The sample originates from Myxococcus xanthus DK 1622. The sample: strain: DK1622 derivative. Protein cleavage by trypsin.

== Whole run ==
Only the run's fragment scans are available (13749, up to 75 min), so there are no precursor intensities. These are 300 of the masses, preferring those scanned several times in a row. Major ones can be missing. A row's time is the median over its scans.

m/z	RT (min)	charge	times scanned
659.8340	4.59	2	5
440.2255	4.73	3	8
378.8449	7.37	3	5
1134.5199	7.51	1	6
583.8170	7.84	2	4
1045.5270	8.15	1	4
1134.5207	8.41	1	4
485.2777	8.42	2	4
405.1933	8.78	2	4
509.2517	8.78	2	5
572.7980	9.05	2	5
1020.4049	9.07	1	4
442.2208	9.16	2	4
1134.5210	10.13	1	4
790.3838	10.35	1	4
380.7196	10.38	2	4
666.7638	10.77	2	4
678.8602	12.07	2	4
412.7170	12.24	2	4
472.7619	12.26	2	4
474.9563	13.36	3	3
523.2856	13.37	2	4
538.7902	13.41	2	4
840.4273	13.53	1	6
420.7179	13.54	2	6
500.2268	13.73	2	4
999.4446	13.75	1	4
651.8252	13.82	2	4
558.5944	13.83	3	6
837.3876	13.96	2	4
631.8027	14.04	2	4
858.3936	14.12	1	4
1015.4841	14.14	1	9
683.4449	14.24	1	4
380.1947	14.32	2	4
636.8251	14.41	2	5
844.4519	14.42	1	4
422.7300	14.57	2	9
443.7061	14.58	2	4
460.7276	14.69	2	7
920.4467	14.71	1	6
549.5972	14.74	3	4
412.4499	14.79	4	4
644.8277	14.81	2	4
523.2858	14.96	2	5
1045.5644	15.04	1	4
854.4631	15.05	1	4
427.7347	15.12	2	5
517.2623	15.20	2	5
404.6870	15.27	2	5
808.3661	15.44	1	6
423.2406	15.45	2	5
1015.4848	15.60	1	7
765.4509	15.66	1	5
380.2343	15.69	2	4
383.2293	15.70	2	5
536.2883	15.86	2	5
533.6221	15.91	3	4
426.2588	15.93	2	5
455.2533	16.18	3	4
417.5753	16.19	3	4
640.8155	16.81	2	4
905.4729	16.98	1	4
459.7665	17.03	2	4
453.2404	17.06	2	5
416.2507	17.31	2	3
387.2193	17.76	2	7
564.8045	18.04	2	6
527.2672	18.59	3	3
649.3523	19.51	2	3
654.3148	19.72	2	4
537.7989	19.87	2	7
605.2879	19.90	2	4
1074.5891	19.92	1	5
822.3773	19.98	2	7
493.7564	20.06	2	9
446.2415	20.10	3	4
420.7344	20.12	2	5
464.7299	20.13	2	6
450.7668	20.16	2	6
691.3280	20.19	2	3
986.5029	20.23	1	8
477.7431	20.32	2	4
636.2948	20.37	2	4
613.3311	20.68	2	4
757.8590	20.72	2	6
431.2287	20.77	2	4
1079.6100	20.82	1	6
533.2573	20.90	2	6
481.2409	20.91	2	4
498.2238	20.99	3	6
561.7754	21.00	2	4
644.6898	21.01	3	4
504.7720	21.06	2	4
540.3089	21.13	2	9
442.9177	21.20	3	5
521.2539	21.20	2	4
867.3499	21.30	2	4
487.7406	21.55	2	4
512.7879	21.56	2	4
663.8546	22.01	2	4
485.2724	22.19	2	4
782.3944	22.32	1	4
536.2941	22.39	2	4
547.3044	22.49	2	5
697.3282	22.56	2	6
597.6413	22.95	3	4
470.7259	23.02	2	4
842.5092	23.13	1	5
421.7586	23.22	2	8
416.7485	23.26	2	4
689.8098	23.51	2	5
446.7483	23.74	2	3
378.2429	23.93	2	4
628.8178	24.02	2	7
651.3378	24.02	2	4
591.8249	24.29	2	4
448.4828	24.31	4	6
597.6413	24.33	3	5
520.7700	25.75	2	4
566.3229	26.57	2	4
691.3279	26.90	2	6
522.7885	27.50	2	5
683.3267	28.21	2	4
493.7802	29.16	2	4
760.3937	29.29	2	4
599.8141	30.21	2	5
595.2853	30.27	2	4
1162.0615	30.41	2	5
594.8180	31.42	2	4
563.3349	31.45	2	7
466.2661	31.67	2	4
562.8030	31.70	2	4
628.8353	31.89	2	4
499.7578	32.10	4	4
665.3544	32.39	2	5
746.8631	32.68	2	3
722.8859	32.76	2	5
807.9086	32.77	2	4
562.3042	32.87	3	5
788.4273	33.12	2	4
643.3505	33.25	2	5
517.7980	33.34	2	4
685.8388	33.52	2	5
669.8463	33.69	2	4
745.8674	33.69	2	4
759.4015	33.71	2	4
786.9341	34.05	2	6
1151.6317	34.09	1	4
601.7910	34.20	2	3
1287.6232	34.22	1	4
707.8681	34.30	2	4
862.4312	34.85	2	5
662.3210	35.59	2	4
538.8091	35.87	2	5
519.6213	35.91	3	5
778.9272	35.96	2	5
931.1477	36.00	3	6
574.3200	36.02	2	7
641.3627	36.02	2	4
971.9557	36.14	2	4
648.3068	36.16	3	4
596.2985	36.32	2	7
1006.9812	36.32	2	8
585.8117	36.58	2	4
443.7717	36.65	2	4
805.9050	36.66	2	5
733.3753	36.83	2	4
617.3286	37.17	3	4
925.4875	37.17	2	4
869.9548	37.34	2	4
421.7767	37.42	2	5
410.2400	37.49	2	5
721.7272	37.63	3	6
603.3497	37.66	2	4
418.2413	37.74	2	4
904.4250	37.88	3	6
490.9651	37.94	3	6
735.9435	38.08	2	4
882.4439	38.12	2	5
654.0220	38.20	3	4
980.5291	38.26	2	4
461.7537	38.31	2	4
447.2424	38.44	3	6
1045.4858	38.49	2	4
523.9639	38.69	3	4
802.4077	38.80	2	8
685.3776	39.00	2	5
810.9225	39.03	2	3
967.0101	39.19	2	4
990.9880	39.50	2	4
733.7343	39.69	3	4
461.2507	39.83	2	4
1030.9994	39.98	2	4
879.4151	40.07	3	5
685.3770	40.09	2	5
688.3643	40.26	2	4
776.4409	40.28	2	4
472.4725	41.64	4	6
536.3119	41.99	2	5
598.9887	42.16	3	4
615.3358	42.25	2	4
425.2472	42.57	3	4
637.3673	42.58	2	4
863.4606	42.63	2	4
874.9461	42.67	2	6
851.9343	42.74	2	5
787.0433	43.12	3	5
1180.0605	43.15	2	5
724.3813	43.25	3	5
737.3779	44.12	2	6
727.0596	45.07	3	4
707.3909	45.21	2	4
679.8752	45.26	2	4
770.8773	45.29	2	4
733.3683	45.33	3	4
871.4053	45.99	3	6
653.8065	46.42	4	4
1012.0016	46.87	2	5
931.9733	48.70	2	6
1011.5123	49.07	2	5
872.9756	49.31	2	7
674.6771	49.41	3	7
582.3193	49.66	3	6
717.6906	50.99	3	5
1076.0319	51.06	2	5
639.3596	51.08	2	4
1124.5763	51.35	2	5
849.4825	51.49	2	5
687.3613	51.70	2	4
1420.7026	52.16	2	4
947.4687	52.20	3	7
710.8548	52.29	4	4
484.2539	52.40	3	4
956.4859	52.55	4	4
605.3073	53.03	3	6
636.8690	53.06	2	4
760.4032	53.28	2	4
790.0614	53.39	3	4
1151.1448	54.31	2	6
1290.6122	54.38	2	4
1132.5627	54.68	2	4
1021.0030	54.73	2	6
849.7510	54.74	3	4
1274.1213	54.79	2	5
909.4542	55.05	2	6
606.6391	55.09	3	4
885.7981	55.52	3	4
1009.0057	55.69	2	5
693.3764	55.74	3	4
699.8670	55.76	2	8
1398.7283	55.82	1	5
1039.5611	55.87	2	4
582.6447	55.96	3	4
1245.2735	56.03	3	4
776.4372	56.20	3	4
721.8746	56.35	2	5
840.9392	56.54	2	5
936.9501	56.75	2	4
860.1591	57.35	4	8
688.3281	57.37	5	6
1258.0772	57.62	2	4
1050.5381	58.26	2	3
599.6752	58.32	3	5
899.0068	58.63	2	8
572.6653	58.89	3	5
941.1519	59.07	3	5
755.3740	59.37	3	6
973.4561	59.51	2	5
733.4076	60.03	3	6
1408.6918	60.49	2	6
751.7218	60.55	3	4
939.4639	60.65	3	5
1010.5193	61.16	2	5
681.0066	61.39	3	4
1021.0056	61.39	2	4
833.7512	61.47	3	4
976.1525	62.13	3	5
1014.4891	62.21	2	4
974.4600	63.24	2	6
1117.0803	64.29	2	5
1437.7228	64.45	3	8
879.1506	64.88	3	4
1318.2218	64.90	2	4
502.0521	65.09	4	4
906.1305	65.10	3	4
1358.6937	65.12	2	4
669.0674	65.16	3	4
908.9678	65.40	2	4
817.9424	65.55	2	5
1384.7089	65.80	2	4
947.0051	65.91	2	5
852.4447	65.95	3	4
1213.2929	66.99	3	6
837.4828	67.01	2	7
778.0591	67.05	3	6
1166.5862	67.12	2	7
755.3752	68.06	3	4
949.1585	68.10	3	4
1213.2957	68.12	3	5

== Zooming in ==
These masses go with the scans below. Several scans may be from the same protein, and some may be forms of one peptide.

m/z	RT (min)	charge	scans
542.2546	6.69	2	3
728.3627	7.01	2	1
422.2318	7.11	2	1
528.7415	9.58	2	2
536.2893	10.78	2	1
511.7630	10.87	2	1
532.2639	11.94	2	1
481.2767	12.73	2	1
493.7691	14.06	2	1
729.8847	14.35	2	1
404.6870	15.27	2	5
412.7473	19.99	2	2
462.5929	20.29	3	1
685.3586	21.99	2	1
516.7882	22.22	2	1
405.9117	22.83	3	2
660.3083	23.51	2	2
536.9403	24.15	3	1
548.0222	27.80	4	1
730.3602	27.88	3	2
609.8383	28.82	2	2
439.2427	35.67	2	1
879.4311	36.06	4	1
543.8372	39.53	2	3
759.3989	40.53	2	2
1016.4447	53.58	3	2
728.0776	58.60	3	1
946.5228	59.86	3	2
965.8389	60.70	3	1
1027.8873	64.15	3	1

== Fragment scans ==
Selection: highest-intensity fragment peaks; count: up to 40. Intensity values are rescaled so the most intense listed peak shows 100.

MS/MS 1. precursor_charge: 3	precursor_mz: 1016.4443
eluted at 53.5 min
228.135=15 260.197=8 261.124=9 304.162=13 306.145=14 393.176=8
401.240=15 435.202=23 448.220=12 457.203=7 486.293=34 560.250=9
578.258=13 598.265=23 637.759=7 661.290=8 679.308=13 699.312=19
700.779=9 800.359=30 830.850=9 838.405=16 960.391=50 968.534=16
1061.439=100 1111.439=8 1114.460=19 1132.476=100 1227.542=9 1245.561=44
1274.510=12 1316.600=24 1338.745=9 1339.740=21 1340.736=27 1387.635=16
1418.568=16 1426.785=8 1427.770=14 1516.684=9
Top hit: SAFSGQTGTC(+57.02)NYSGLEAALATC(+57.02)TTYMER
Conf.: 99%
From: SGNH/GDSL hydrolase family protein (MXAN_0133, Q1DG08)
Peaks accounted for:
  304.162 y2
  435.202 y3
  598.265 y4
  699.312 y5
  800.359 y6
  960.391 y7
  1061.439 y8
  1132.476 y9
  1245.561 y10
  1316.600 y11
  1387.635 y12
  1516.684 y13
  306.145 b3
  393.176 b4
  578.258 b6
  679.308 b7
  1111.439 b11
  1274.510 b12
  1418.568 b14
  1114.460 y9-H2O
  1227.542 y10-H2O
  560.250 b6-H2O
  661.290 b7-H2O

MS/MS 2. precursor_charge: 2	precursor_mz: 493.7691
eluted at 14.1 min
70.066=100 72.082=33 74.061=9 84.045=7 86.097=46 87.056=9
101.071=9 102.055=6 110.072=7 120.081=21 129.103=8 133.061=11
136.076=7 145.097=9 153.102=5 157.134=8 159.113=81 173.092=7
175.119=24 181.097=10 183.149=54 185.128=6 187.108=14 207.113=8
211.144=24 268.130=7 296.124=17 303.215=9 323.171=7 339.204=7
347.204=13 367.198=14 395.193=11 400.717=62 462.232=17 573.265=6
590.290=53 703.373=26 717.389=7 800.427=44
Top hit: SVPLQDATR
Conf.: 99%
From: 6-phosphofructokinase (pfkB, Q1D9T1)
Peaks accounted for:
  175.119 y1
  347.204 y3
  462.232 y4
  590.290 y5
  703.373 y6
  800.427 y7
  400.717 y7++
  187.108 b2
  573.265 y5-NH3
  159.113 a2
  145.097 AT-CO internal
  173.092 AT internal
  183.149 PL-CO internal
  211.144 PL internal
  339.204 PLQ internal
  70.066 immonium P
  72.082 immonium V
  74.061 immonium T
  84.045 immonium Q-NH3
  86.097 immonium L/I
  101.071 immonium Q

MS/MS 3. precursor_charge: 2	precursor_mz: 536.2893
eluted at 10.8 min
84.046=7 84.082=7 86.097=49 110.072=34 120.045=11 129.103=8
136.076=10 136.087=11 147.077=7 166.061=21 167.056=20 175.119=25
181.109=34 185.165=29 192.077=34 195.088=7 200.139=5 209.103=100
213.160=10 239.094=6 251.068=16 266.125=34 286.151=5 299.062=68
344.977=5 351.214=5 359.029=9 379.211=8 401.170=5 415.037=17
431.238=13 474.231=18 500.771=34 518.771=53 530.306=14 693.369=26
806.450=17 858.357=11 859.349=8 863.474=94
Top hit: AHGLYVGAQR
Conf.: 99%
From: Phosphoglucomutase/phosphomannomutase (MXAN_5717, Q1D0G8)
Peaks accounted for:
  175.119 y1
  431.238 y4
  530.306 y5
  693.369 y6
  806.450 y7
  863.474 y8
  500.771 y9++
  209.103 b2
  266.125 b3
  379.211 b4
  286.151 y2-NH3
  181.109 a2
  351.214 a4
  195.088 HG internal
  84.046 immonium Q-NH3
  86.097 immonium L/I
  110.072 immonium H
  136.076 immonium Y

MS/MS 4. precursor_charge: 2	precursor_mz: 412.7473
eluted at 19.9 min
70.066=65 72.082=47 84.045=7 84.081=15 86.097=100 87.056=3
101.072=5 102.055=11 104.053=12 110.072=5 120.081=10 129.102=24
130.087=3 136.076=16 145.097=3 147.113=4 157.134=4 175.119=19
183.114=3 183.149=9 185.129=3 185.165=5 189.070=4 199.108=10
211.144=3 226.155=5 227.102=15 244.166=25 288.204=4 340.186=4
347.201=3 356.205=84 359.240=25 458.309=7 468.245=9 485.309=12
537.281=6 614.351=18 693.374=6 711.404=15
Top hit: LPELQPK
Conf.: 99%
From: Chalcone isomerase domain-containing protein (MXAN_4947, Q1D2M0)
Peaks accounted for:
  147.113 y1
  244.166 y2
  485.309 y4
  614.351 y5
  711.404 y6
  356.205 y6++
  211.144 b2
  340.186 b3
  129.102 y1-H2O
  130.087 y1-NH3
  226.155 y2-H2O
  347.201 y6-H2O++
  183.149 a2
  199.108 PE-CO internal
  227.102 PE internal
  468.245 PELQ internal
  70.066 immonium P
  84.045 immonium E-H2O
  84.081 immonium K-NH3
  86.097 immonium L/I
  101.072 immonium Q
  102.055 immonium E

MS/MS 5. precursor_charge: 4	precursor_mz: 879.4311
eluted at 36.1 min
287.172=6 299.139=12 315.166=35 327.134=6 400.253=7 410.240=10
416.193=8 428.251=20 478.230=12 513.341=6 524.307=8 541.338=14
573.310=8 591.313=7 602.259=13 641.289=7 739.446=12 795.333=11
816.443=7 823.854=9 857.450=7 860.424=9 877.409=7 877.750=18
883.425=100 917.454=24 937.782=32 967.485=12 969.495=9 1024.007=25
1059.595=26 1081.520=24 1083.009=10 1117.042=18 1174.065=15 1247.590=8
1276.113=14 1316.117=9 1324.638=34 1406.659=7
Top hit: IISNIYYPGFNADNVNTQC(+57.02)RDSATGQVVNKR
Conf.: 90%
From: SGNH/GDSL hydrolase family protein (MXAN_0133, Q1DG08)
Peaks accounted for:
  1059.595 y10
  860.424 y15++
  917.454 y16++
  1024.007 y18++
  1081.520 y19++
  1117.042 y20++
  1174.065 y21++
  1247.590 y22++
  1276.113 y23++
  1324.638 y24++
  883.425 y24+++
  937.782 y25+++
  428.251 b4
  541.338 b5
  1316.117 y24-NH3++
  410.240 b4-H2O
  524.307 b5-NH3
  400.253 a4
  513.341 a5
  299.139 YY-CO internal
  315.166 ISN internal
  327.134 YY internal
  416.193 PGFN internal
  478.230 SNIY internal
  602.259 PGFNAD internal

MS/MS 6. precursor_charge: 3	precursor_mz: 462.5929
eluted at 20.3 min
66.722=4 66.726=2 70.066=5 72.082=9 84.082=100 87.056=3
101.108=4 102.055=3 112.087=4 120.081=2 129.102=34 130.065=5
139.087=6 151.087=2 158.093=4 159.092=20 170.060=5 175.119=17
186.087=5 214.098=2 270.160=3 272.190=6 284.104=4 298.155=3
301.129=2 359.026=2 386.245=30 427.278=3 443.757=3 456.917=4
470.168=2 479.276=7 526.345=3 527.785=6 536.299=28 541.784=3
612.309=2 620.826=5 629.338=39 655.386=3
Top hit: KWNADVEVIRR
Conf.: 99%
From: SGNH/GDSL hydrolase family protein (MXAN_0133, Q1DG08)
Peaks accounted for:
  175.119 y1
  272.190 y4++
  386.245 y6++
  443.757 y7++
  479.276 y8++
  536.299 y9++
  629.338 y10++
  158.093 b2++
  427.278 y3-NH3
  526.345 y4-NH3
  655.386 y5-NH3
  527.785 y9-NH3++
  620.826 y10-NH3++
  298.155 b2-NH3
  101.108 a1
  456.917 p-NH3+++
  186.087 NA internal
  301.129 WN internal
  72.082 immonium V
  84.082 immonium K-NH3
  87.056 immonium N
  102.055 immonium E
  112.087 immonium R-NH3
  159.092 immonium W

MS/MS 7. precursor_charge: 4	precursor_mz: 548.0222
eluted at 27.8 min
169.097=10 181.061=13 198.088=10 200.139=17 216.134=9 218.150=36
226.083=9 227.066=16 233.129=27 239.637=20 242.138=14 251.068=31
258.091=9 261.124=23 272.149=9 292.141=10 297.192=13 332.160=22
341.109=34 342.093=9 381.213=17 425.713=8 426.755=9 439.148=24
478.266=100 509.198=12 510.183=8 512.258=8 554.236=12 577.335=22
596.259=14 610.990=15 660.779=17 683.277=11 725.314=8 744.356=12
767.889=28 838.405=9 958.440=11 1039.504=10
Top hit: QDDPAKPGHFDEFKVPYAK
Conf.: 90%
From: succinate dehydrogenase (sdhB, Q1D6J0)
Peaks accounted for:
  218.150 y2
  381.213 y3
  478.266 y4
  239.637 y4++
  577.335 y5
  426.755 y7++
  767.889 y13++
  512.258 y13+++
  610.990 y16+++
  200.139 y2-H2O
  226.083 b2-H2O
  227.066 b2-NH3
  341.109 b3-H2O
  342.093 b3-NH3
  439.148 b4-NH3
  509.198 b5-H2O
  510.183 b5-NH3
  596.259 b11-NH3++
  660.779 b12-NH3++
  169.097 PA internal
  233.129 PY-CO internal
  261.124 PY internal
  292.141 PGH internal
  297.192 PAK internal
  332.160 PYA internal
  554.236 PGHFD internal
  683.277 PGHFDE internal

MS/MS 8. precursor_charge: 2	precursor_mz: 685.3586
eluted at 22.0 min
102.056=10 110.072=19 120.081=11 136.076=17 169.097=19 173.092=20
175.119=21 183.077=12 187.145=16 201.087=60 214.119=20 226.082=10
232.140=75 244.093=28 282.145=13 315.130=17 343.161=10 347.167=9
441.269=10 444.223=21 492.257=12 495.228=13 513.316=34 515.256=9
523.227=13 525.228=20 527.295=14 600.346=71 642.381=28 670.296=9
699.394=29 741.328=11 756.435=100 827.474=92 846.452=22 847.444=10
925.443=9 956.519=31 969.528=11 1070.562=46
Top hit: EAVNEAGVSPALGR
Conf.: 99%
From: Amidohydrolase 3 domain-containing protein (MXAN_2223, Q1DA79)
Peaks accounted for:
  175.119 y1
  232.140 y2
  513.316 y5
  600.346 y6
  756.435 y8
  827.474 y9
  956.519 y10
  1070.562 y11
  201.087 b2
  183.077 b2-H2O
  282.145 b3-H2O
  525.228 b5-H2O
  102.056 a1
  173.092 a2
  169.097 PA internal
  214.119 VN internal
  226.082 NE-H2O internal
  244.093 NE internal
  315.130 NEA internal
  343.161 VNE internal

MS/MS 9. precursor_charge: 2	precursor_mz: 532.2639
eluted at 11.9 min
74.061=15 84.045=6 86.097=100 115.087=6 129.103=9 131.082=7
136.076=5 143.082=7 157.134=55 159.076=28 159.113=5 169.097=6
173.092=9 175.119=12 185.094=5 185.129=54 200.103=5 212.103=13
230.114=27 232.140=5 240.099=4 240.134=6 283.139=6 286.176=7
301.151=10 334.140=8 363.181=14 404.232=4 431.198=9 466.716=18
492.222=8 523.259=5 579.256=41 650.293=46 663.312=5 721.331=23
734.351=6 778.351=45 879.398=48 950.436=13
Top hit: LATGAASEMGR
Conf.: 99%
From: Membrane protein (MXAN_0775, Q1DE82)
Peaks accounted for:
  175.119 y1
  232.140 y2
  363.181 y3
  492.222 y4
  579.256 y5
  650.293 y6
  721.331 y7
  778.351 y8
  879.398 y9
  950.436 y10
  185.129 b2
  286.176 b3
  431.198 y9-H2O++
  466.716 y10-H2O++
  157.134 a2
  523.259 p-H2O++
  115.087 AA-CO internal
  131.082 TG-CO internal
  143.082 AA internal
  159.076 TG internal
  173.092 AT internal
  200.103 GAA internal
  212.103 ATG-H2O internal
  230.114 ATG internal
  301.151 ATGA internal
  74.061 immonium T
  84.045 immonium E-H2O
  86.097 immonium L/I

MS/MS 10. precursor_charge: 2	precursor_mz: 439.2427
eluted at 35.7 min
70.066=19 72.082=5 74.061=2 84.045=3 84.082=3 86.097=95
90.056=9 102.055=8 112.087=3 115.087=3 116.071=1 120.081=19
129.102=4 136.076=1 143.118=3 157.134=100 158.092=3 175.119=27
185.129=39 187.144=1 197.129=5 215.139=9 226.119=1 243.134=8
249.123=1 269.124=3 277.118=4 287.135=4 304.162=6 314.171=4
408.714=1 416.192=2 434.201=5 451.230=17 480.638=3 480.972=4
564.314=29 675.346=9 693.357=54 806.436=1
Top hit: ALELFER
Conf.: 99%
From: Membrane protein (MXAN_0775, Q1DE82)
Peaks accounted for:
  175.119 y1
  304.162 y2
  451.230 y3
  564.314 y4
  693.357 y5
  806.436 y6
  185.129 b2
  314.171 b3
  158.092 y1-NH3
  287.135 y2-NH3
  434.201 y3-NH3
  675.346 y5-H2O
  157.134 a2
  215.139 LE-CO internal
  243.134 LE internal
  249.123 FE-CO internal
  277.118 FE internal
  84.045 immonium E-H2O
  86.097 immonium L/I
  102.055 immonium E
  112.087 immonium R-NH3
  120.081 immonium F

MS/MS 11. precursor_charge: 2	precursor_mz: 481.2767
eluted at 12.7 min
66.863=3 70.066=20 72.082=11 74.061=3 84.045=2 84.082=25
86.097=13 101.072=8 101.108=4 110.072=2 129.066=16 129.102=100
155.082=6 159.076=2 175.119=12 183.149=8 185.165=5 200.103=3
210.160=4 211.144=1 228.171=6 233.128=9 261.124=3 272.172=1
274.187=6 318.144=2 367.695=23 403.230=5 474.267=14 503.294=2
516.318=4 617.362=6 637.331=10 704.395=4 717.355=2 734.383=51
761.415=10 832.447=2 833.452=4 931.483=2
Top hit: KVPYGIER
Conf.: 99%
From: Glutathione S-transferase domain protein (MXAN_0864, Q1DDZ8)
Peaks accounted for:
  175.119 y1
  474.267 y4
  637.331 y5
  734.383 y6
  367.695 y6++
  833.452 y7
  228.171 b2
  717.355 y6-NH3
  210.160 b2-H2O
  211.144 b2-NH3
  101.108 a1
  233.128 PY-CO internal
  261.124 PY internal
  318.144 PYG internal
  70.066 immonium P
  72.082 immonium V
  84.045 immonium E-H2O
  84.082 immonium K-NH3
  86.097 immonium L/I
Likely interfering peptide: AGAGSTLEVR, charge 2, m/z 480.76; its peaks: b2 129.066, b3 200.103, y2 274.187, y3 403.230, y4 516.318, y5 617.362, y6 704.395, y7 761.415

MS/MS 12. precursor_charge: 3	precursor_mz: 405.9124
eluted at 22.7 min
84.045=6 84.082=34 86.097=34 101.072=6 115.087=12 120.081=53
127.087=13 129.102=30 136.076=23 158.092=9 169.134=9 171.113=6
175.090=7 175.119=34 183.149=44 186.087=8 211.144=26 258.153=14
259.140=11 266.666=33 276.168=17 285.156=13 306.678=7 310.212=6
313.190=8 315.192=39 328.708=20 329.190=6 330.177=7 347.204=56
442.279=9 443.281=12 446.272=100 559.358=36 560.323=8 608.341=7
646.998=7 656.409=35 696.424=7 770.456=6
Top hit: FKQGVPLVATR
Conf.: 99%
From: Cell surface protein (MXAN_4442, Q1D410)
Peaks accounted for:
  175.119 y1
  347.204 y3
  446.272 y4
  559.358 y5
  656.409 y6
  328.708 y6++
  276.168 b2
  560.323 b5
  329.190 b6++
  770.456 b7
  158.092 y1-NH3
  330.177 y3-NH3
  171.113 VA internal
  183.149 PL-CO internal
  186.087 QG internal
  211.144 PL internal
  285.156 QGV internal
  310.212 VPL internal
  84.045 immonium Q-NH3
  84.082 immonium K-NH3
  86.097 immonium L/I
  101.072 immonium Q
  120.081 immonium F

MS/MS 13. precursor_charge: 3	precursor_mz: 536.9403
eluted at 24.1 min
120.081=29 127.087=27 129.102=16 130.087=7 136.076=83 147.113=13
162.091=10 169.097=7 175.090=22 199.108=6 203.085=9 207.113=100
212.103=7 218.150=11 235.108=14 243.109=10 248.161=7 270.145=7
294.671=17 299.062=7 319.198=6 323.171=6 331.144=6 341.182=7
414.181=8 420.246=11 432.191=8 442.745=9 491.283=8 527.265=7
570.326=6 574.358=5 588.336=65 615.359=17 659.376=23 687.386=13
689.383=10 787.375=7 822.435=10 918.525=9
Top hit: AMQTINQYAPATATK
Conf.: 99%
From: SGNH/GDSL hydrolase family protein (MXAN_0133, Q1DG08)
Peaks accounted for:
  147.113 y1
  248.161 y2
  319.198 y3
  420.246 y4
  491.283 y5
  588.336 y6
  294.671 y6++
  659.376 y7
  822.435 y8
  203.085 b2
  331.144 b3
  432.191 b4
  787.375 b7
  129.102 y1-H2O
  130.087 y1-NH3
  570.326 y6-H2O
  414.181 b4-H2O
  527.265 b5-H2O
  175.090 a2
  169.097 AP internal
  207.113 YA-CO internal
  235.108 YA internal
  243.109 NQ internal
  270.145 PAT internal
  341.182 APAT internal
  136.076 immonium Y

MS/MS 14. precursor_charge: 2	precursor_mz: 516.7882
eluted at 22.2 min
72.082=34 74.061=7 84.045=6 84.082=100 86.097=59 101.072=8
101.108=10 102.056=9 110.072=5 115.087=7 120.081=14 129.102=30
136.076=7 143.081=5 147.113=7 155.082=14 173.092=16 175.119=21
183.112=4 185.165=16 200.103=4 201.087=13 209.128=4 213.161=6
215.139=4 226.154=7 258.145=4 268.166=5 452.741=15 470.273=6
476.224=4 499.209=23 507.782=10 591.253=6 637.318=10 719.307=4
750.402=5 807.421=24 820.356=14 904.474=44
Top hit: KPGLTMVMR
Conf.: 99%
From: Beta sliding clamp (dnaN, Q1DFQ6)
Peaks accounted for:
  175.119 y1
  637.318 y5
  750.402 y6
  807.421 y7
  904.474 y8
  452.741 y8++
  226.154 b2
  209.128 b2-NH3
  101.108 a1
  507.782 p-H2O++
  155.082 PG internal
  215.139 LT internal
  268.166 PGL internal
  72.082 immonium V
  74.061 immonium T
  84.082 immonium K-NH3
  86.097 immonium L/I

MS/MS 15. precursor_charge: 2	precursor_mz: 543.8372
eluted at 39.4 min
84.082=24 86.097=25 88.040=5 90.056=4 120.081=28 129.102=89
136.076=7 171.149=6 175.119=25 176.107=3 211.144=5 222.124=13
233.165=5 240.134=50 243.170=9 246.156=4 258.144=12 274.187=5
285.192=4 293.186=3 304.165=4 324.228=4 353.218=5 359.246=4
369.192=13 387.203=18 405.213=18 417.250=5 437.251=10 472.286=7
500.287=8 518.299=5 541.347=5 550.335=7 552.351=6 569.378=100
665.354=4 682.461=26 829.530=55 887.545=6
Top hit: EKFLPLLAR
Conf.: 99%
From: SGNH/GDSL hydrolase family protein (MXAN_0133, Q1DG08)
Peaks accounted for:
  175.119 y1
  246.156 y2
  569.378 y5
  285.192 y5++
  682.461 y6
  829.530 y7
  258.144 b2
  405.213 b3
  518.299 b4
  552.351 y5-NH3
  240.134 b2-H2O
  387.203 b3-H2O
  500.287 b4-H2O
  211.144 LP internal
  324.228 LPL internal
  84.082 immonium K-NH3
  86.097 immonium L/I
  120.081 immonium F

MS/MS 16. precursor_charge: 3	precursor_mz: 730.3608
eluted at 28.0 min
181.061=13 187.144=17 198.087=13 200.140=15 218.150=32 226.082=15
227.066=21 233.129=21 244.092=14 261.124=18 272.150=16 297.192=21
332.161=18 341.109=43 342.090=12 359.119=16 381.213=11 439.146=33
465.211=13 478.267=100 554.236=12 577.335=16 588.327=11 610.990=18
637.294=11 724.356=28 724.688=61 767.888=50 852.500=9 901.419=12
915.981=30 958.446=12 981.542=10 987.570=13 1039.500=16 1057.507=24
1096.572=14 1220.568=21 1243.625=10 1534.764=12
The same neutral mass as scan 7, in a different charge state and at about the same time. The peaks in common include that scan's y2, y3, y4, y5, y13++ and y16+++.
Top hit: QDDPAKPGHFDEFKVPYAK
Conf.: 99%
From: succinate dehydrogenase (sdhB, Q1D6J0)
Peaks accounted for:
  218.150 y2
  381.213 y3
  478.267 y4
  577.335 y5
  852.500 y7
  981.542 y8
  1096.572 y9
  1534.764 y13
  767.888 y13++
  915.981 y16++
  610.990 y16+++
  244.092 b2
  359.119 b3
  200.140 y2-H2O
  226.082 b2-H2O
  227.066 b2-NH3
  341.109 b3-H2O
  342.090 b3-NH3
  439.146 b4-NH3
  637.294 b6-H2O
  465.211 b9-NH3++
  724.356 p-H2O+++
  724.688 p-NH3+++
  233.129 PY-CO internal
  261.124 PY internal
  297.192 PAK internal
  332.161 PYA internal
  554.236 PGHFD internal
  588.327 PAKPGH internal

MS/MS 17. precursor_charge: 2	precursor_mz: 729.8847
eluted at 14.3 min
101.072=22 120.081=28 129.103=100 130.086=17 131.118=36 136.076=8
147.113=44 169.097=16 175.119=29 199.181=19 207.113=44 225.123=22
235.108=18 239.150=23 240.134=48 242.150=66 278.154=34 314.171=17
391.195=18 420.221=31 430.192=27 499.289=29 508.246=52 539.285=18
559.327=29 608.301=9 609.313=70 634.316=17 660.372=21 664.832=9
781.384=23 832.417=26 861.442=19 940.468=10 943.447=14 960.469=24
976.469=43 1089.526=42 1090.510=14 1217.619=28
Top hit: LQKEQGDTPALMK
Conf.: 99%
From: Peptidase, M48 (Ste24 endopeptidase) family (MXAN_5933, Q1CZV3)
Peaks accounted for:
  147.113 y1
  278.154 y2
  559.327 y5
  660.372 y6
  832.417 y8
  1089.526 y10
  1217.619 y11
  609.313 y11++
  242.150 b2
  499.289 b4
  129.103 y1-H2O
  130.086 y1-NH3
  943.447 y9-NH3
  664.832 y12-NH3++
  225.123 b2-NH3
  781.384 b7-H2O
  391.195 b7-H2O++
  169.097 PA internal
  101.072 immonium Q

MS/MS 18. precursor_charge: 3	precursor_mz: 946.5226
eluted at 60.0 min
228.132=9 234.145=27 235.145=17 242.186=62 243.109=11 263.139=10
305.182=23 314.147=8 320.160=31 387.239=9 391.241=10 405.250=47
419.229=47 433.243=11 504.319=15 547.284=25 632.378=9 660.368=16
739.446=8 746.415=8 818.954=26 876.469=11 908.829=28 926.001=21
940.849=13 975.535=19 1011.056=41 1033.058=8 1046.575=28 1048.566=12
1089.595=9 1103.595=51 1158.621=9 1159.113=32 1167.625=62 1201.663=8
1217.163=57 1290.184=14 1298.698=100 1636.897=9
Top hit: IKYVQNAAVVDYVRGISTSILNQASK
Conf.: 99%
From: Peptidase, M48 (Ste24 endopeptidase) family (MXAN_5933, Q1CZV3)
Peaks accounted for:
  234.145 y2
  305.182 y3
  433.243 y4
  547.284 y5
  660.368 y6
  1048.566 y10
  1636.897 y15
  818.954 y15++
  876.469 y16++
  926.001 y17++
  975.535 y18++
  1011.056 y19++
  1046.575 y20++
  1103.595 y21++
  1167.625 y22++
  1217.163 y23++
  1298.698 y24++
  908.829 y25+++
  242.186 b2
  405.250 b3
  504.319 b4
  632.378 b5
  746.415 b6
  1201.663 b11
  1033.058 b19++
  1089.595 b20++
  1158.621 y22-H2O++
  1159.113 y22-NH3++
  1290.184 y24-NH3++
  387.239 b3-H2O
  940.849 p-NH3+++
  235.145 YV-CO internal
  243.109 QN internal
  263.139 YV internal
  314.147 QNA internal

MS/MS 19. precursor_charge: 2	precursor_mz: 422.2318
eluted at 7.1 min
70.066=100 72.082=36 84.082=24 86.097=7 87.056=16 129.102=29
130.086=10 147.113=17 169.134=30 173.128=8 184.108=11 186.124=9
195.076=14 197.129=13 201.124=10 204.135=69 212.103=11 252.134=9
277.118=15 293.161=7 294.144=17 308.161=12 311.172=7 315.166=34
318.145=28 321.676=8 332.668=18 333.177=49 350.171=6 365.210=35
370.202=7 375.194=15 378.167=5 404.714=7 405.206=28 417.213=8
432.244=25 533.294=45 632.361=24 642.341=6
Top hit: NPVTVEGK
Conf.: 99%
From: succinate dehydrogenase (sdhB, Q1D6J0)
Peaks accounted for:
  147.113 y1
  204.135 y2
  333.177 y3
  432.244 y4
  533.294 y5
  632.361 y6
  365.210 y7++
  212.103 b2
  311.172 b3
  129.102 y1-H2O
  130.086 y1-NH3
  186.124 y2-H2O
  315.166 y3-H2O
  195.076 b2-NH3
  293.161 b3-H2O
  294.144 b3-NH3
  87.056 a1
  184.108 a2
  169.134 PV-CO internal
  173.128 VT-CO internal
  197.129 PV internal
  201.124 VT internal
  70.066 immonium P
  72.082 immonium V
  84.082 immonium K-NH3

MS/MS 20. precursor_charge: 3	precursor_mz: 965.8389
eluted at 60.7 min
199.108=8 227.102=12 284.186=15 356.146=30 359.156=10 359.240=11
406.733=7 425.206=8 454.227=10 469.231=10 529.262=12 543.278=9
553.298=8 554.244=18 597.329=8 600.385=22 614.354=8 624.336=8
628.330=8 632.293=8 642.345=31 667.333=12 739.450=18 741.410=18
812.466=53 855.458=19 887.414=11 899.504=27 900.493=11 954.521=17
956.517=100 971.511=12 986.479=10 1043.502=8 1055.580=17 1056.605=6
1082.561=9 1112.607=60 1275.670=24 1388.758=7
Top hit: VASAEALVGGVPTPEELYGVGSPDAAVALR
Conf.: 90%
From: Zinc finger/thioredoxin putative domain-containing protein (MXAN_5813, Q1D073)
Peaks accounted for:
  359.240 y3
  600.385 y6
  812.466 y8
  406.733 y8++
  899.504 y9
  956.517 y10
  1055.580 y11
  1112.607 y12
  1275.670 y13
  1388.758 y14
  971.511 y19++
  529.262 b6
  642.345 b7
  741.410 b8
  855.458 b10
  954.521 b11
  624.336 b7-H2O
  614.354 a7
  199.108 PT internal
  227.102 PE internal
  356.146 PEE internal
  359.156 ASAE internal
  425.206 PTPE internal
  454.227 PDAAV internal
  469.231 PEEL internal
  554.244 PTPEE internal
  632.293 PEELY internal
  667.333 PTPEEL internal

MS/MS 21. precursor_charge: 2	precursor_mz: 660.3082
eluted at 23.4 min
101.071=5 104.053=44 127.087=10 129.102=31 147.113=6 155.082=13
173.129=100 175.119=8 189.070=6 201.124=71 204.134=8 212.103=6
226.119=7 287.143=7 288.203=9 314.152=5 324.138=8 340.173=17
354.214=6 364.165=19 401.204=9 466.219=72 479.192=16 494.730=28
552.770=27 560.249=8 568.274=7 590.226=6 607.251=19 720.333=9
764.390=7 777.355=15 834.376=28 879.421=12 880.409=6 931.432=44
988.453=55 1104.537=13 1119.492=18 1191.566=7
Top hit: SLMGPGGIQDC(+57.02)GK
Conf.: 99%
From: succinate dehydrogenase (sdhB, Q1D6J0)
Peaks accounted for:
  147.113 y1
  204.134 y2
  364.165 y3
  479.192 y4
  607.251 y5
  720.333 y6
  777.355 y7
  834.376 y8
  931.432 y9
  466.219 y9++
  988.453 y10
  494.730 y10++
  1119.492 y11
  560.249 y11++
  201.124 b2
  129.102 y1-H2O
  590.226 y5-NH3
  314.152 b3-H2O
  173.129 a2
  127.087 GP-CO internal
  155.082 GP internal
  189.070 MG internal
  212.103 GPG internal
  568.274 PGGIQD internal
  101.071 immonium Q
  104.053 immonium M

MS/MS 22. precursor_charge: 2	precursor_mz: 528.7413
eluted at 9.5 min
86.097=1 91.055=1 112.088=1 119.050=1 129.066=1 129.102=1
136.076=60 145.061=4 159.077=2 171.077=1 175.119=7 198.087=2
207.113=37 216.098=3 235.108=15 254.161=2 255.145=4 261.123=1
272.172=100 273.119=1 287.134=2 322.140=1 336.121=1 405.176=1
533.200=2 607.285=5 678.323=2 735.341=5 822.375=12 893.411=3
Top hit: YASGAGYDPR
Conf.: 99%
From: Peptidase, M48 (Ste24 endopeptidase) family (MXAN_5933, Q1CZV3)
Peaks accounted for:
  175.119 y1
  272.172 y2
  607.285 y5
  678.323 y6
  735.341 y7
  822.375 y8
  893.411 y9
  235.108 b2
  322.140 b3
  254.161 y2-H2O
  255.145 y2-NH3
  207.113 a2
  129.066 GA internal
  145.061 SG internal
  159.077 AS internal
  198.087 ASG-H2O internal
  216.098 ASG internal
  273.119 SGAG internal
  287.134 ASGA internal
  336.121 GYD internal
  112.088 immonium R-NH3
  136.076 immonium Y

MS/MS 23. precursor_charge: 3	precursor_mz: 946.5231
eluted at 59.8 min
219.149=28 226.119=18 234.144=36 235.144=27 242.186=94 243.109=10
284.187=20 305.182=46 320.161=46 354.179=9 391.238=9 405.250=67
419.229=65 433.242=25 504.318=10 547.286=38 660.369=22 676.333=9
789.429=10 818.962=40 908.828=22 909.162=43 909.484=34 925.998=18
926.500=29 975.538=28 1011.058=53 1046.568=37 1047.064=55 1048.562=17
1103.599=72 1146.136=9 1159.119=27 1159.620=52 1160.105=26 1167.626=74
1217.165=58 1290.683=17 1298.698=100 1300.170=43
Same precursor as scan 18 and at about the same time. Shared peaks include scan 18's y18++, y19++, y20++, y21++, y22++, y23++, y24++ and y25+++.
Top hit: IKYVQNAAVVDYVRGISTSILNQASK
Conf.: 99%
From: Peptidase, M48 (Ste24 endopeptidase) family (MXAN_5933, Q1CZV3)
Peaks accounted for:
  234.144 y2
  305.182 y3
  433.242 y4
  547.286 y5
  660.369 y6
  1048.562 y10
  818.962 y15++
  925.998 y17++
  975.538 y18++
  1011.058 y19++
  1046.568 y20++
  1103.599 y21++
  1167.626 y22++
  1217.165 y23++
  1298.698 y24++
  908.828 y25+++
  242.186 b2
  405.250 b3
  504.318 b4
  1146.136 b21++
  1159.119 y22-NH3++
  243.109 QN internal
  391.238 KYV internal
  909.162 y25+++ isotope
  926.500 y17++ isotope
  1047.064 y20++ isotope
  1159.620 y22-NH3++ isotope

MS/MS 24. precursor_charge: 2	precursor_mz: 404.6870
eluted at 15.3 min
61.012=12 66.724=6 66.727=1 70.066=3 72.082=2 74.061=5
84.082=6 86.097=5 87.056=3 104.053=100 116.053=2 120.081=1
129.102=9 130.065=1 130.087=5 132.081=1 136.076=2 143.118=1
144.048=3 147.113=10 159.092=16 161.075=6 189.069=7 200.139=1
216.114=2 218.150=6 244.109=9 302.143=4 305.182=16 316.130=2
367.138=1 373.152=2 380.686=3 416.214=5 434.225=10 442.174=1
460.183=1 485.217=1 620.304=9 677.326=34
Top hit: MGWESAK
Conf.: 99%
From: SGNH/GDSL hydrolase family protein (MXAN_0133, Q1DG08)
Peaks accounted for:
  147.113 y1
  218.150 y2
  305.182 y3
  434.225 y4
  620.304 y5
  677.326 y6
  189.069 b2
  129.102 y1-H2O
  130.087 y1-NH3
  200.139 y2-H2O
  416.214 y4-H2O
  302.143 y5-NH3++
  161.075 a2
  216.114 GW-CO internal
  244.109 GW internal
  316.130 WE internal
  373.152 GWE internal
  460.183 GWES internal
  84.082 immonium K-NH3
  104.053 immonium M
  159.092 immonium W

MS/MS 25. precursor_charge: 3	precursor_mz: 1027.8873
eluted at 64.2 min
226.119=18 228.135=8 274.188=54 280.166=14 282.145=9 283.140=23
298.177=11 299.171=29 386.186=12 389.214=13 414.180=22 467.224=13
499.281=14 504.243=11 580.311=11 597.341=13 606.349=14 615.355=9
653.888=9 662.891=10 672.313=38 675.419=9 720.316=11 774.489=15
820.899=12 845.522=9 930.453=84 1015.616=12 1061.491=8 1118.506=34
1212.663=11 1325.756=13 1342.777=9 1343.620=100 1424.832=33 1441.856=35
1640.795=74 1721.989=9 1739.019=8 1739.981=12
Top hit: QAVQGIAPLHITLVPSLPQGMPLTDDDVR
Conf.: 90%
From: Lipoxygenase family protein (MXAN_1744, Q1DBH9)
Peaks accounted for:
  274.188 y2
  389.214 y3
  504.243 y4
  720.316 y6
  930.453 y8
  1061.491 y9
  1118.506 y10
  1343.620 y12
  672.313 y12++
  1640.795 y15
  820.899 y15++
  299.171 b3
  597.341 b6
  615.355 b12++
  1342.777 b13
  1441.856 b14
  1739.019 b17
  282.145 b3-NH3
  467.224 b5-NH3
  580.311 b6-NH3
  499.281 b10-H2O++
  1212.663 b12-NH3
  606.349 b12-H2O++
  1325.756 b13-NH3
  662.891 b13-H2O++
  1424.832 b14-NH3
  1721.989 b17-NH3
  226.119 PQ internal
  228.135 VQ internal
  280.166 PSL-H2O internal
  283.140 PQG internal
  298.177 PSL internal
  414.180 PQGM internal
  675.419 PLHITL internal

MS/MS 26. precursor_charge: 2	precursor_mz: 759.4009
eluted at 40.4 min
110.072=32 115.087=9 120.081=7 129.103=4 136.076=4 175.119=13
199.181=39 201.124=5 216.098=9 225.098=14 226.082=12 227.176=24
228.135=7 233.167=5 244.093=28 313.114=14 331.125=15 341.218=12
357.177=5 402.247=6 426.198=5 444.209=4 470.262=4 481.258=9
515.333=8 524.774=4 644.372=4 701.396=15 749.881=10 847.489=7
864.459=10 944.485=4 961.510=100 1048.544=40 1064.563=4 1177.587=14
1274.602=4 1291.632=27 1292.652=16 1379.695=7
Top hit: LLNESPYGELNLR
Conf.: 99%
From: Alginate export domain-containing protein (MXAN_5375, Q1D1E8)
Peaks accounted for:
  175.119 y1
  402.247 y3
  515.333 y4
  644.372 y5
  701.396 y6
  864.459 y7
  961.510 y8
  481.258 y8++
  1048.544 y9
  524.774 y9++
  1177.587 y10
  1291.632 y11
  227.176 b2
  341.218 b3
  470.262 b4
  944.485 y8-NH3
  1274.602 y11-NH3
  199.181 a2
  216.098 NE-CO internal
  226.082 NE-H2O internal
  228.135 LN internal
  244.093 NE internal
  313.114 NES-H2O internal
  331.125 NES internal
  357.177 LNE internal
  444.209 LNES internal
  136.076 immonium Y

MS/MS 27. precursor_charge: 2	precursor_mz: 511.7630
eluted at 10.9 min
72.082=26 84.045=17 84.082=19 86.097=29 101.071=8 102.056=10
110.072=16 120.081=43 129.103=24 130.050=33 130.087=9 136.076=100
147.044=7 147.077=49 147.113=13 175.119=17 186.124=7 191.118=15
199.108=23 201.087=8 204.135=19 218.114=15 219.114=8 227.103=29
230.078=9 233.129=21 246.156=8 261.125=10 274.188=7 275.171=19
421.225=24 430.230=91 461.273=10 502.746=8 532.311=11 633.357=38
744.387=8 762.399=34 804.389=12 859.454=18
Top hit: YPETASVAGK
Conf.: 99%
From: Chalcone isomerase domain-containing protein (MXAN_4947, Q1D2M0)
Peaks accounted for:
  147.113 y1
  204.135 y2
  275.171 y3
  461.273 y5
  532.311 y6
  633.357 y7
  762.399 y8
  859.454 y9
  430.230 y9++
  261.125 b2
  129.103 y1-H2O
  130.087 y1-NH3
  186.124 y2-H2O
  744.387 y8-H2O
  421.225 y9-H2O++
  233.129 a2
  199.108 PE-CO internal
  227.103 PE internal
  72.082 immonium V
  84.045 immonium E-H2O
  84.082 immonium K-NH3
  102.056 immonium E
  136.076 immonium Y

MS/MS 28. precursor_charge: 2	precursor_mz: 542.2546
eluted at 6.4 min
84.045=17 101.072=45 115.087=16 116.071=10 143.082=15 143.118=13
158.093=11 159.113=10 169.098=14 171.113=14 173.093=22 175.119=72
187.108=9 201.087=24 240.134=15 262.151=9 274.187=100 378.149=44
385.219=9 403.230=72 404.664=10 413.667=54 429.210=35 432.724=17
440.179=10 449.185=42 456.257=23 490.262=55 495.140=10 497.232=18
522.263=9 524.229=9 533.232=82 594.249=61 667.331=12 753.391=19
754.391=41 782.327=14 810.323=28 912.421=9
Top hit: TSNNYTEVR
Conf.: 95%
From: TIGR02265 family protein (MXAN_3818, Q1D5S3)
Peaks accounted for:
  175.119 y1
  274.187 y2
  403.230 y3
  810.323 b7
  158.093 y1-NH3
  385.219 y3-H2O
  782.327 a7
  84.045 immonium E-H2O

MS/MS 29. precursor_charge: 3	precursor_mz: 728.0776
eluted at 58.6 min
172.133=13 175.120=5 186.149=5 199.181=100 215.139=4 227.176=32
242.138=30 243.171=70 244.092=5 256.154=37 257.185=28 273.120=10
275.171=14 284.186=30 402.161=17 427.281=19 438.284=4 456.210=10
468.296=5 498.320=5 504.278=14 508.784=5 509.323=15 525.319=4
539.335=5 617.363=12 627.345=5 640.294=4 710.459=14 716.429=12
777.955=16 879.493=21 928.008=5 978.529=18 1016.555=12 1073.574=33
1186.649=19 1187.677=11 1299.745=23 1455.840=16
Top hit: LLTGNEVGVLLGHYVLTQGAK
Conf.: 99%
From: Phosphoglucomutase/phosphomannomutase (MXAN_5717, Q1D0G8)
Peaks accounted for:
  275.171 y3
  504.278 y5
  617.363 y6
  716.429 y7
  879.493 y8
  1016.555 y9
  508.784 y9++
  1073.574 y10
  1186.649 y11
  1299.745 y12
  1455.840 y14
  777.955 y15++
  928.008 y18++
  978.529 y19++
  227.176 b2
  199.181 a2
  215.139 LT internal
  244.092 NE internal
  273.120 TGN internal
  402.161 TGNE internal

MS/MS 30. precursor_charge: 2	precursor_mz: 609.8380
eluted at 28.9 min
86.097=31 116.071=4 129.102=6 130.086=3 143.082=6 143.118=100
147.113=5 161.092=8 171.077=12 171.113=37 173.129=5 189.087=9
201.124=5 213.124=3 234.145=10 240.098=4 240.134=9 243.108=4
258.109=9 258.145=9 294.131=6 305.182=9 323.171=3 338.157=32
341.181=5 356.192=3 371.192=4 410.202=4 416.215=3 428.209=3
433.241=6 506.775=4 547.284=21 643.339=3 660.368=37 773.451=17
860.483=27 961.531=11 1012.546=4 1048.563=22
Against scan 18, this peptide measures about 1618.88 Da lighter. Recurring here: that scan's y2, y3, y4, y5, y6 and y10.
Top hit: GISTSILNQASK
Conf.: 99%
From: Peptidase, M48 (Ste24 endopeptidase) family (MXAN_5933, Q1CZV3)
Peaks accounted for:
  147.113 y1
  234.145 y2
  305.182 y3
  433.241 y4
  547.284 y5
  660.368 y6
  773.451 y7
  860.483 y8
  961.531 y9
  1048.563 y10
  171.113 b2
  258.145 b3
  129.102 y1-H2O
  130.086 y1-NH3
  416.215 y4-NH3
  643.339 y6-NH3
  240.134 b3-H2O
  341.181 b4-H2O
  428.209 b5-H2O
  143.118 a2
  161.092 ST-CO internal
  171.077 ST-H2O internal
  173.129 IS-CO internal
  189.087 ST internal
  201.124 IS internal
  243.108 NQ internal
  356.192 LNQ internal
  86.097 immonium L/I

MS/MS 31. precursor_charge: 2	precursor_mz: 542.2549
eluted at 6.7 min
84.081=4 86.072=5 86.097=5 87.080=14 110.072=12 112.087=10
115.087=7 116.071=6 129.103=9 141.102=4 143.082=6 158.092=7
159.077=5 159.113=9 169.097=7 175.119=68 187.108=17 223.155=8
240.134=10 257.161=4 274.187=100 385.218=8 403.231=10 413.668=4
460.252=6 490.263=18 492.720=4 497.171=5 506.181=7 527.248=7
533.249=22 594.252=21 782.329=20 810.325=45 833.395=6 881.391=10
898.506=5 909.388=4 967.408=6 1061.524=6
The same precursor as scan 28 and at about the same time. Recurring here: scan 28's b7, y1, y2 and y3.
Top hit: TSNNYTEVR
Conf.: 85%
Other possibilities: something else, probability 15%
From: TIGR02265 family protein (MXAN_3818, Q1D5S3)
Peaks accounted for:
  175.119 y1
  274.187 y2
  403.231 y3
  810.325 b7
  909.388 b8
  158.092 y1-NH3
  257.161 y2-NH3
  385.218 y3-H2O
  782.329 a7
  533.249 p-H2O++
  112.087 immonium R-NH3

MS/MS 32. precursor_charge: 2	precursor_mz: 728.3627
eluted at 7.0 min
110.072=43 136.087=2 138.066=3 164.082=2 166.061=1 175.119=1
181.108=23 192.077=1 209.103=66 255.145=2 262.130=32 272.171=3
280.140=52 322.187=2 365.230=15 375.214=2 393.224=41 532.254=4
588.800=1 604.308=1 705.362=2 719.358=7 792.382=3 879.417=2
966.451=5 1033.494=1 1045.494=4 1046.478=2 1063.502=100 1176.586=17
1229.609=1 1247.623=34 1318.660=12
Top hit: HAALPSSSTSSSAPR
Conf.: 99%
From: Membrane protein (MXAN_5028, Q1D2E0)
Peaks accounted for:
  175.119 y1
  272.171 y2
  604.308 y6
  792.382 y8
  879.417 y9
  966.451 y10
  1063.502 y11
  532.254 y11++
  1176.586 y12
  588.800 y12++
  1247.623 y13
  1318.660 y14
  209.103 b2
  280.140 b3
  393.224 b4
  255.145 y2-NH3
  1045.494 y11-H2O
  1046.478 y11-NH3
  1229.609 y13-H2O
  262.130 b3-H2O
  375.214 b4-H2O
  181.108 a2
  365.230 a4
  719.358 p-H2O++
  110.072 immonium H

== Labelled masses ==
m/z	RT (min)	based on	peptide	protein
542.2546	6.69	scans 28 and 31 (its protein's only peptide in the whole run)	TSNNYTEVR	TIGR02265 family protein (Q1D5S3) (rests on one peptide)
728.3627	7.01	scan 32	HAALPSSSTSSSAPR	Membrane protein (Q1D2E0)
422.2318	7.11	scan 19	NPVTVEGK	sdhB
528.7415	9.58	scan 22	YASGAGYDPR	Peptidase, M48 (Ste24 endopeptidase) family (Q1CZV3)
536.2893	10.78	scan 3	AHGLYVGAQR	Phosphoglucomutase/phosphomannomutase (Q1D0G8)
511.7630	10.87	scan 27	YPETASVAGK	Chalcone isomerase domain-containing protein (Q1D2M0)
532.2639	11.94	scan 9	LATGAASEMGR	Membrane protein (Q1DE82)
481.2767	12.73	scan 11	KVPYGIER	Glutathione S-transferase domain protein (Q1DDZ8)
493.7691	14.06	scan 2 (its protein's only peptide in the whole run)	SVPLQDATR	pfkB (rests on one peptide)
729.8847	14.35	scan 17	LQKEQGDTPALMK	Peptidase, M48 (Ste24 endopeptidase) family (Q1CZV3)
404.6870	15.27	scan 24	MGWESAK	SGNH/GDSL hydrolase family protein (Q1DG08)
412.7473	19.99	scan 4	LPELQPK	Chalcone isomerase domain-containing protein (Q1D2M0)
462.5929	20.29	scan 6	KWNADVEVIRR	SGNH/GDSL hydrolase family protein (Q1DG08)
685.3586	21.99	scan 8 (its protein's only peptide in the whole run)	EAVNEAGVSPALGR	Amidohydrolase 3 domain-containing protein (Q1DA79) (rests on one peptide)
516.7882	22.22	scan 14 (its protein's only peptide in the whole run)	KPGLTMVMR	dnaN (rests on one peptide)
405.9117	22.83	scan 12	FKQGVPLVATR	Cell surface protein (Q1D410)
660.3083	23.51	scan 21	SLMGPGGIQDC(+57.02)GK	sdhB
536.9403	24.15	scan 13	AMQTINQYAPATATK	SGNH/GDSL hydrolase family protein (Q1DG08)
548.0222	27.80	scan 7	QDDPAKPGHFDEFKVPYAK	sdhB
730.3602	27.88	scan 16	QDDPAKPGHFDEFKVPYAK	sdhB
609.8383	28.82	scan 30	GISTSILNQASK	Peptidase, M48 (Ste24 endopeptidase) family (Q1CZV3)
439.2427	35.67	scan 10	ALELFER	Membrane protein (Q1DE82)
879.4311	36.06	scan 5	IISNIYYPGFNADNVNTQC(+57.02)RDSATGQVVNKR	SGNH/GDSL hydrolase family protein (Q1DG08)
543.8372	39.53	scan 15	EKFLPLLAR	SGNH/GDSL hydrolase family protein (Q1DG08)
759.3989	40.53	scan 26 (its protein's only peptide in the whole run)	LLNESPYGELNLR	Alginate export domain-containing protein (Q1D1E8) (rests on one peptide)
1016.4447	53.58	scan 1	SAFSGQTGTC(+57.02)NYSGLEAALATC(+57.02)TTYMER	SGNH/GDSL hydrolase family protein (Q1DG08)
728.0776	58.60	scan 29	LLTGNEVGVLLGHYVLTQGAK	Phosphoglucomutase/phosphomannomutase (Q1D0G8)
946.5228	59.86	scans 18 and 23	IKYVQNAAVVDYVRGISTSILNQASK	Peptidase, M48 (Ste24 endopeptidase) family (Q1CZV3)
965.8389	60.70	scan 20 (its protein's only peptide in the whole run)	VASAEALVGGVPTPEELYGVGSPDAAVALR	Zinc finger/thioredoxin putative domain-containing protein (Q1D073) (rests on one peptide)
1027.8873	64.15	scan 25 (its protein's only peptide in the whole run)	QAVQGIAPLHITLVPSLPQGMPLTDDDVR	Lipoxygenase family protein (Q1DBH9) (rests on one peptide)

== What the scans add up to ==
- Scans 1, 5, 6, 13, 15 and 24: 6 peptides of SGNH/GDSL hydrolase family protein (MXAN_0133, Q1DG08). These scans cover residues 83-93, 137-219 and 338-344 of its 350 residues.
- Scans 3 and 29: 2 peptides of Phosphoglucomutase/phosphomannomutase (MXAN_5717, Q1D0G8). These scans cover residues 324-344 and 448-457 of its 575 residues.
- Scans 4 and 27: 2 peptides of Chalcone isomerase domain-containing protein (MXAN_4947, Q1D2M0). These scans cover residues 28-37 and 109-115 of its 185 residues.
- Scans 7, 16, 19 and 21: 3 peptides of succinate dehydrogenase (sdhB, Q1D6J0). These scans cover residues 21-39, 53-60 and 209-221 of its 269 residues.
- Scans 9 and 10: 2 peptides of Membrane protein (MXAN_0775, Q1DE82). These scans cover residues 82-88 and 116-126 of its 386 residues.
- Scans 17, 18, 22, 23 and 30: 4 peptides of Peptidase, M48 (Ste24 endopeptidase) family (MXAN_5933, Q1CZV3). These scans cover residues 59-84, 200-209 and 218-230 of its 274 residues.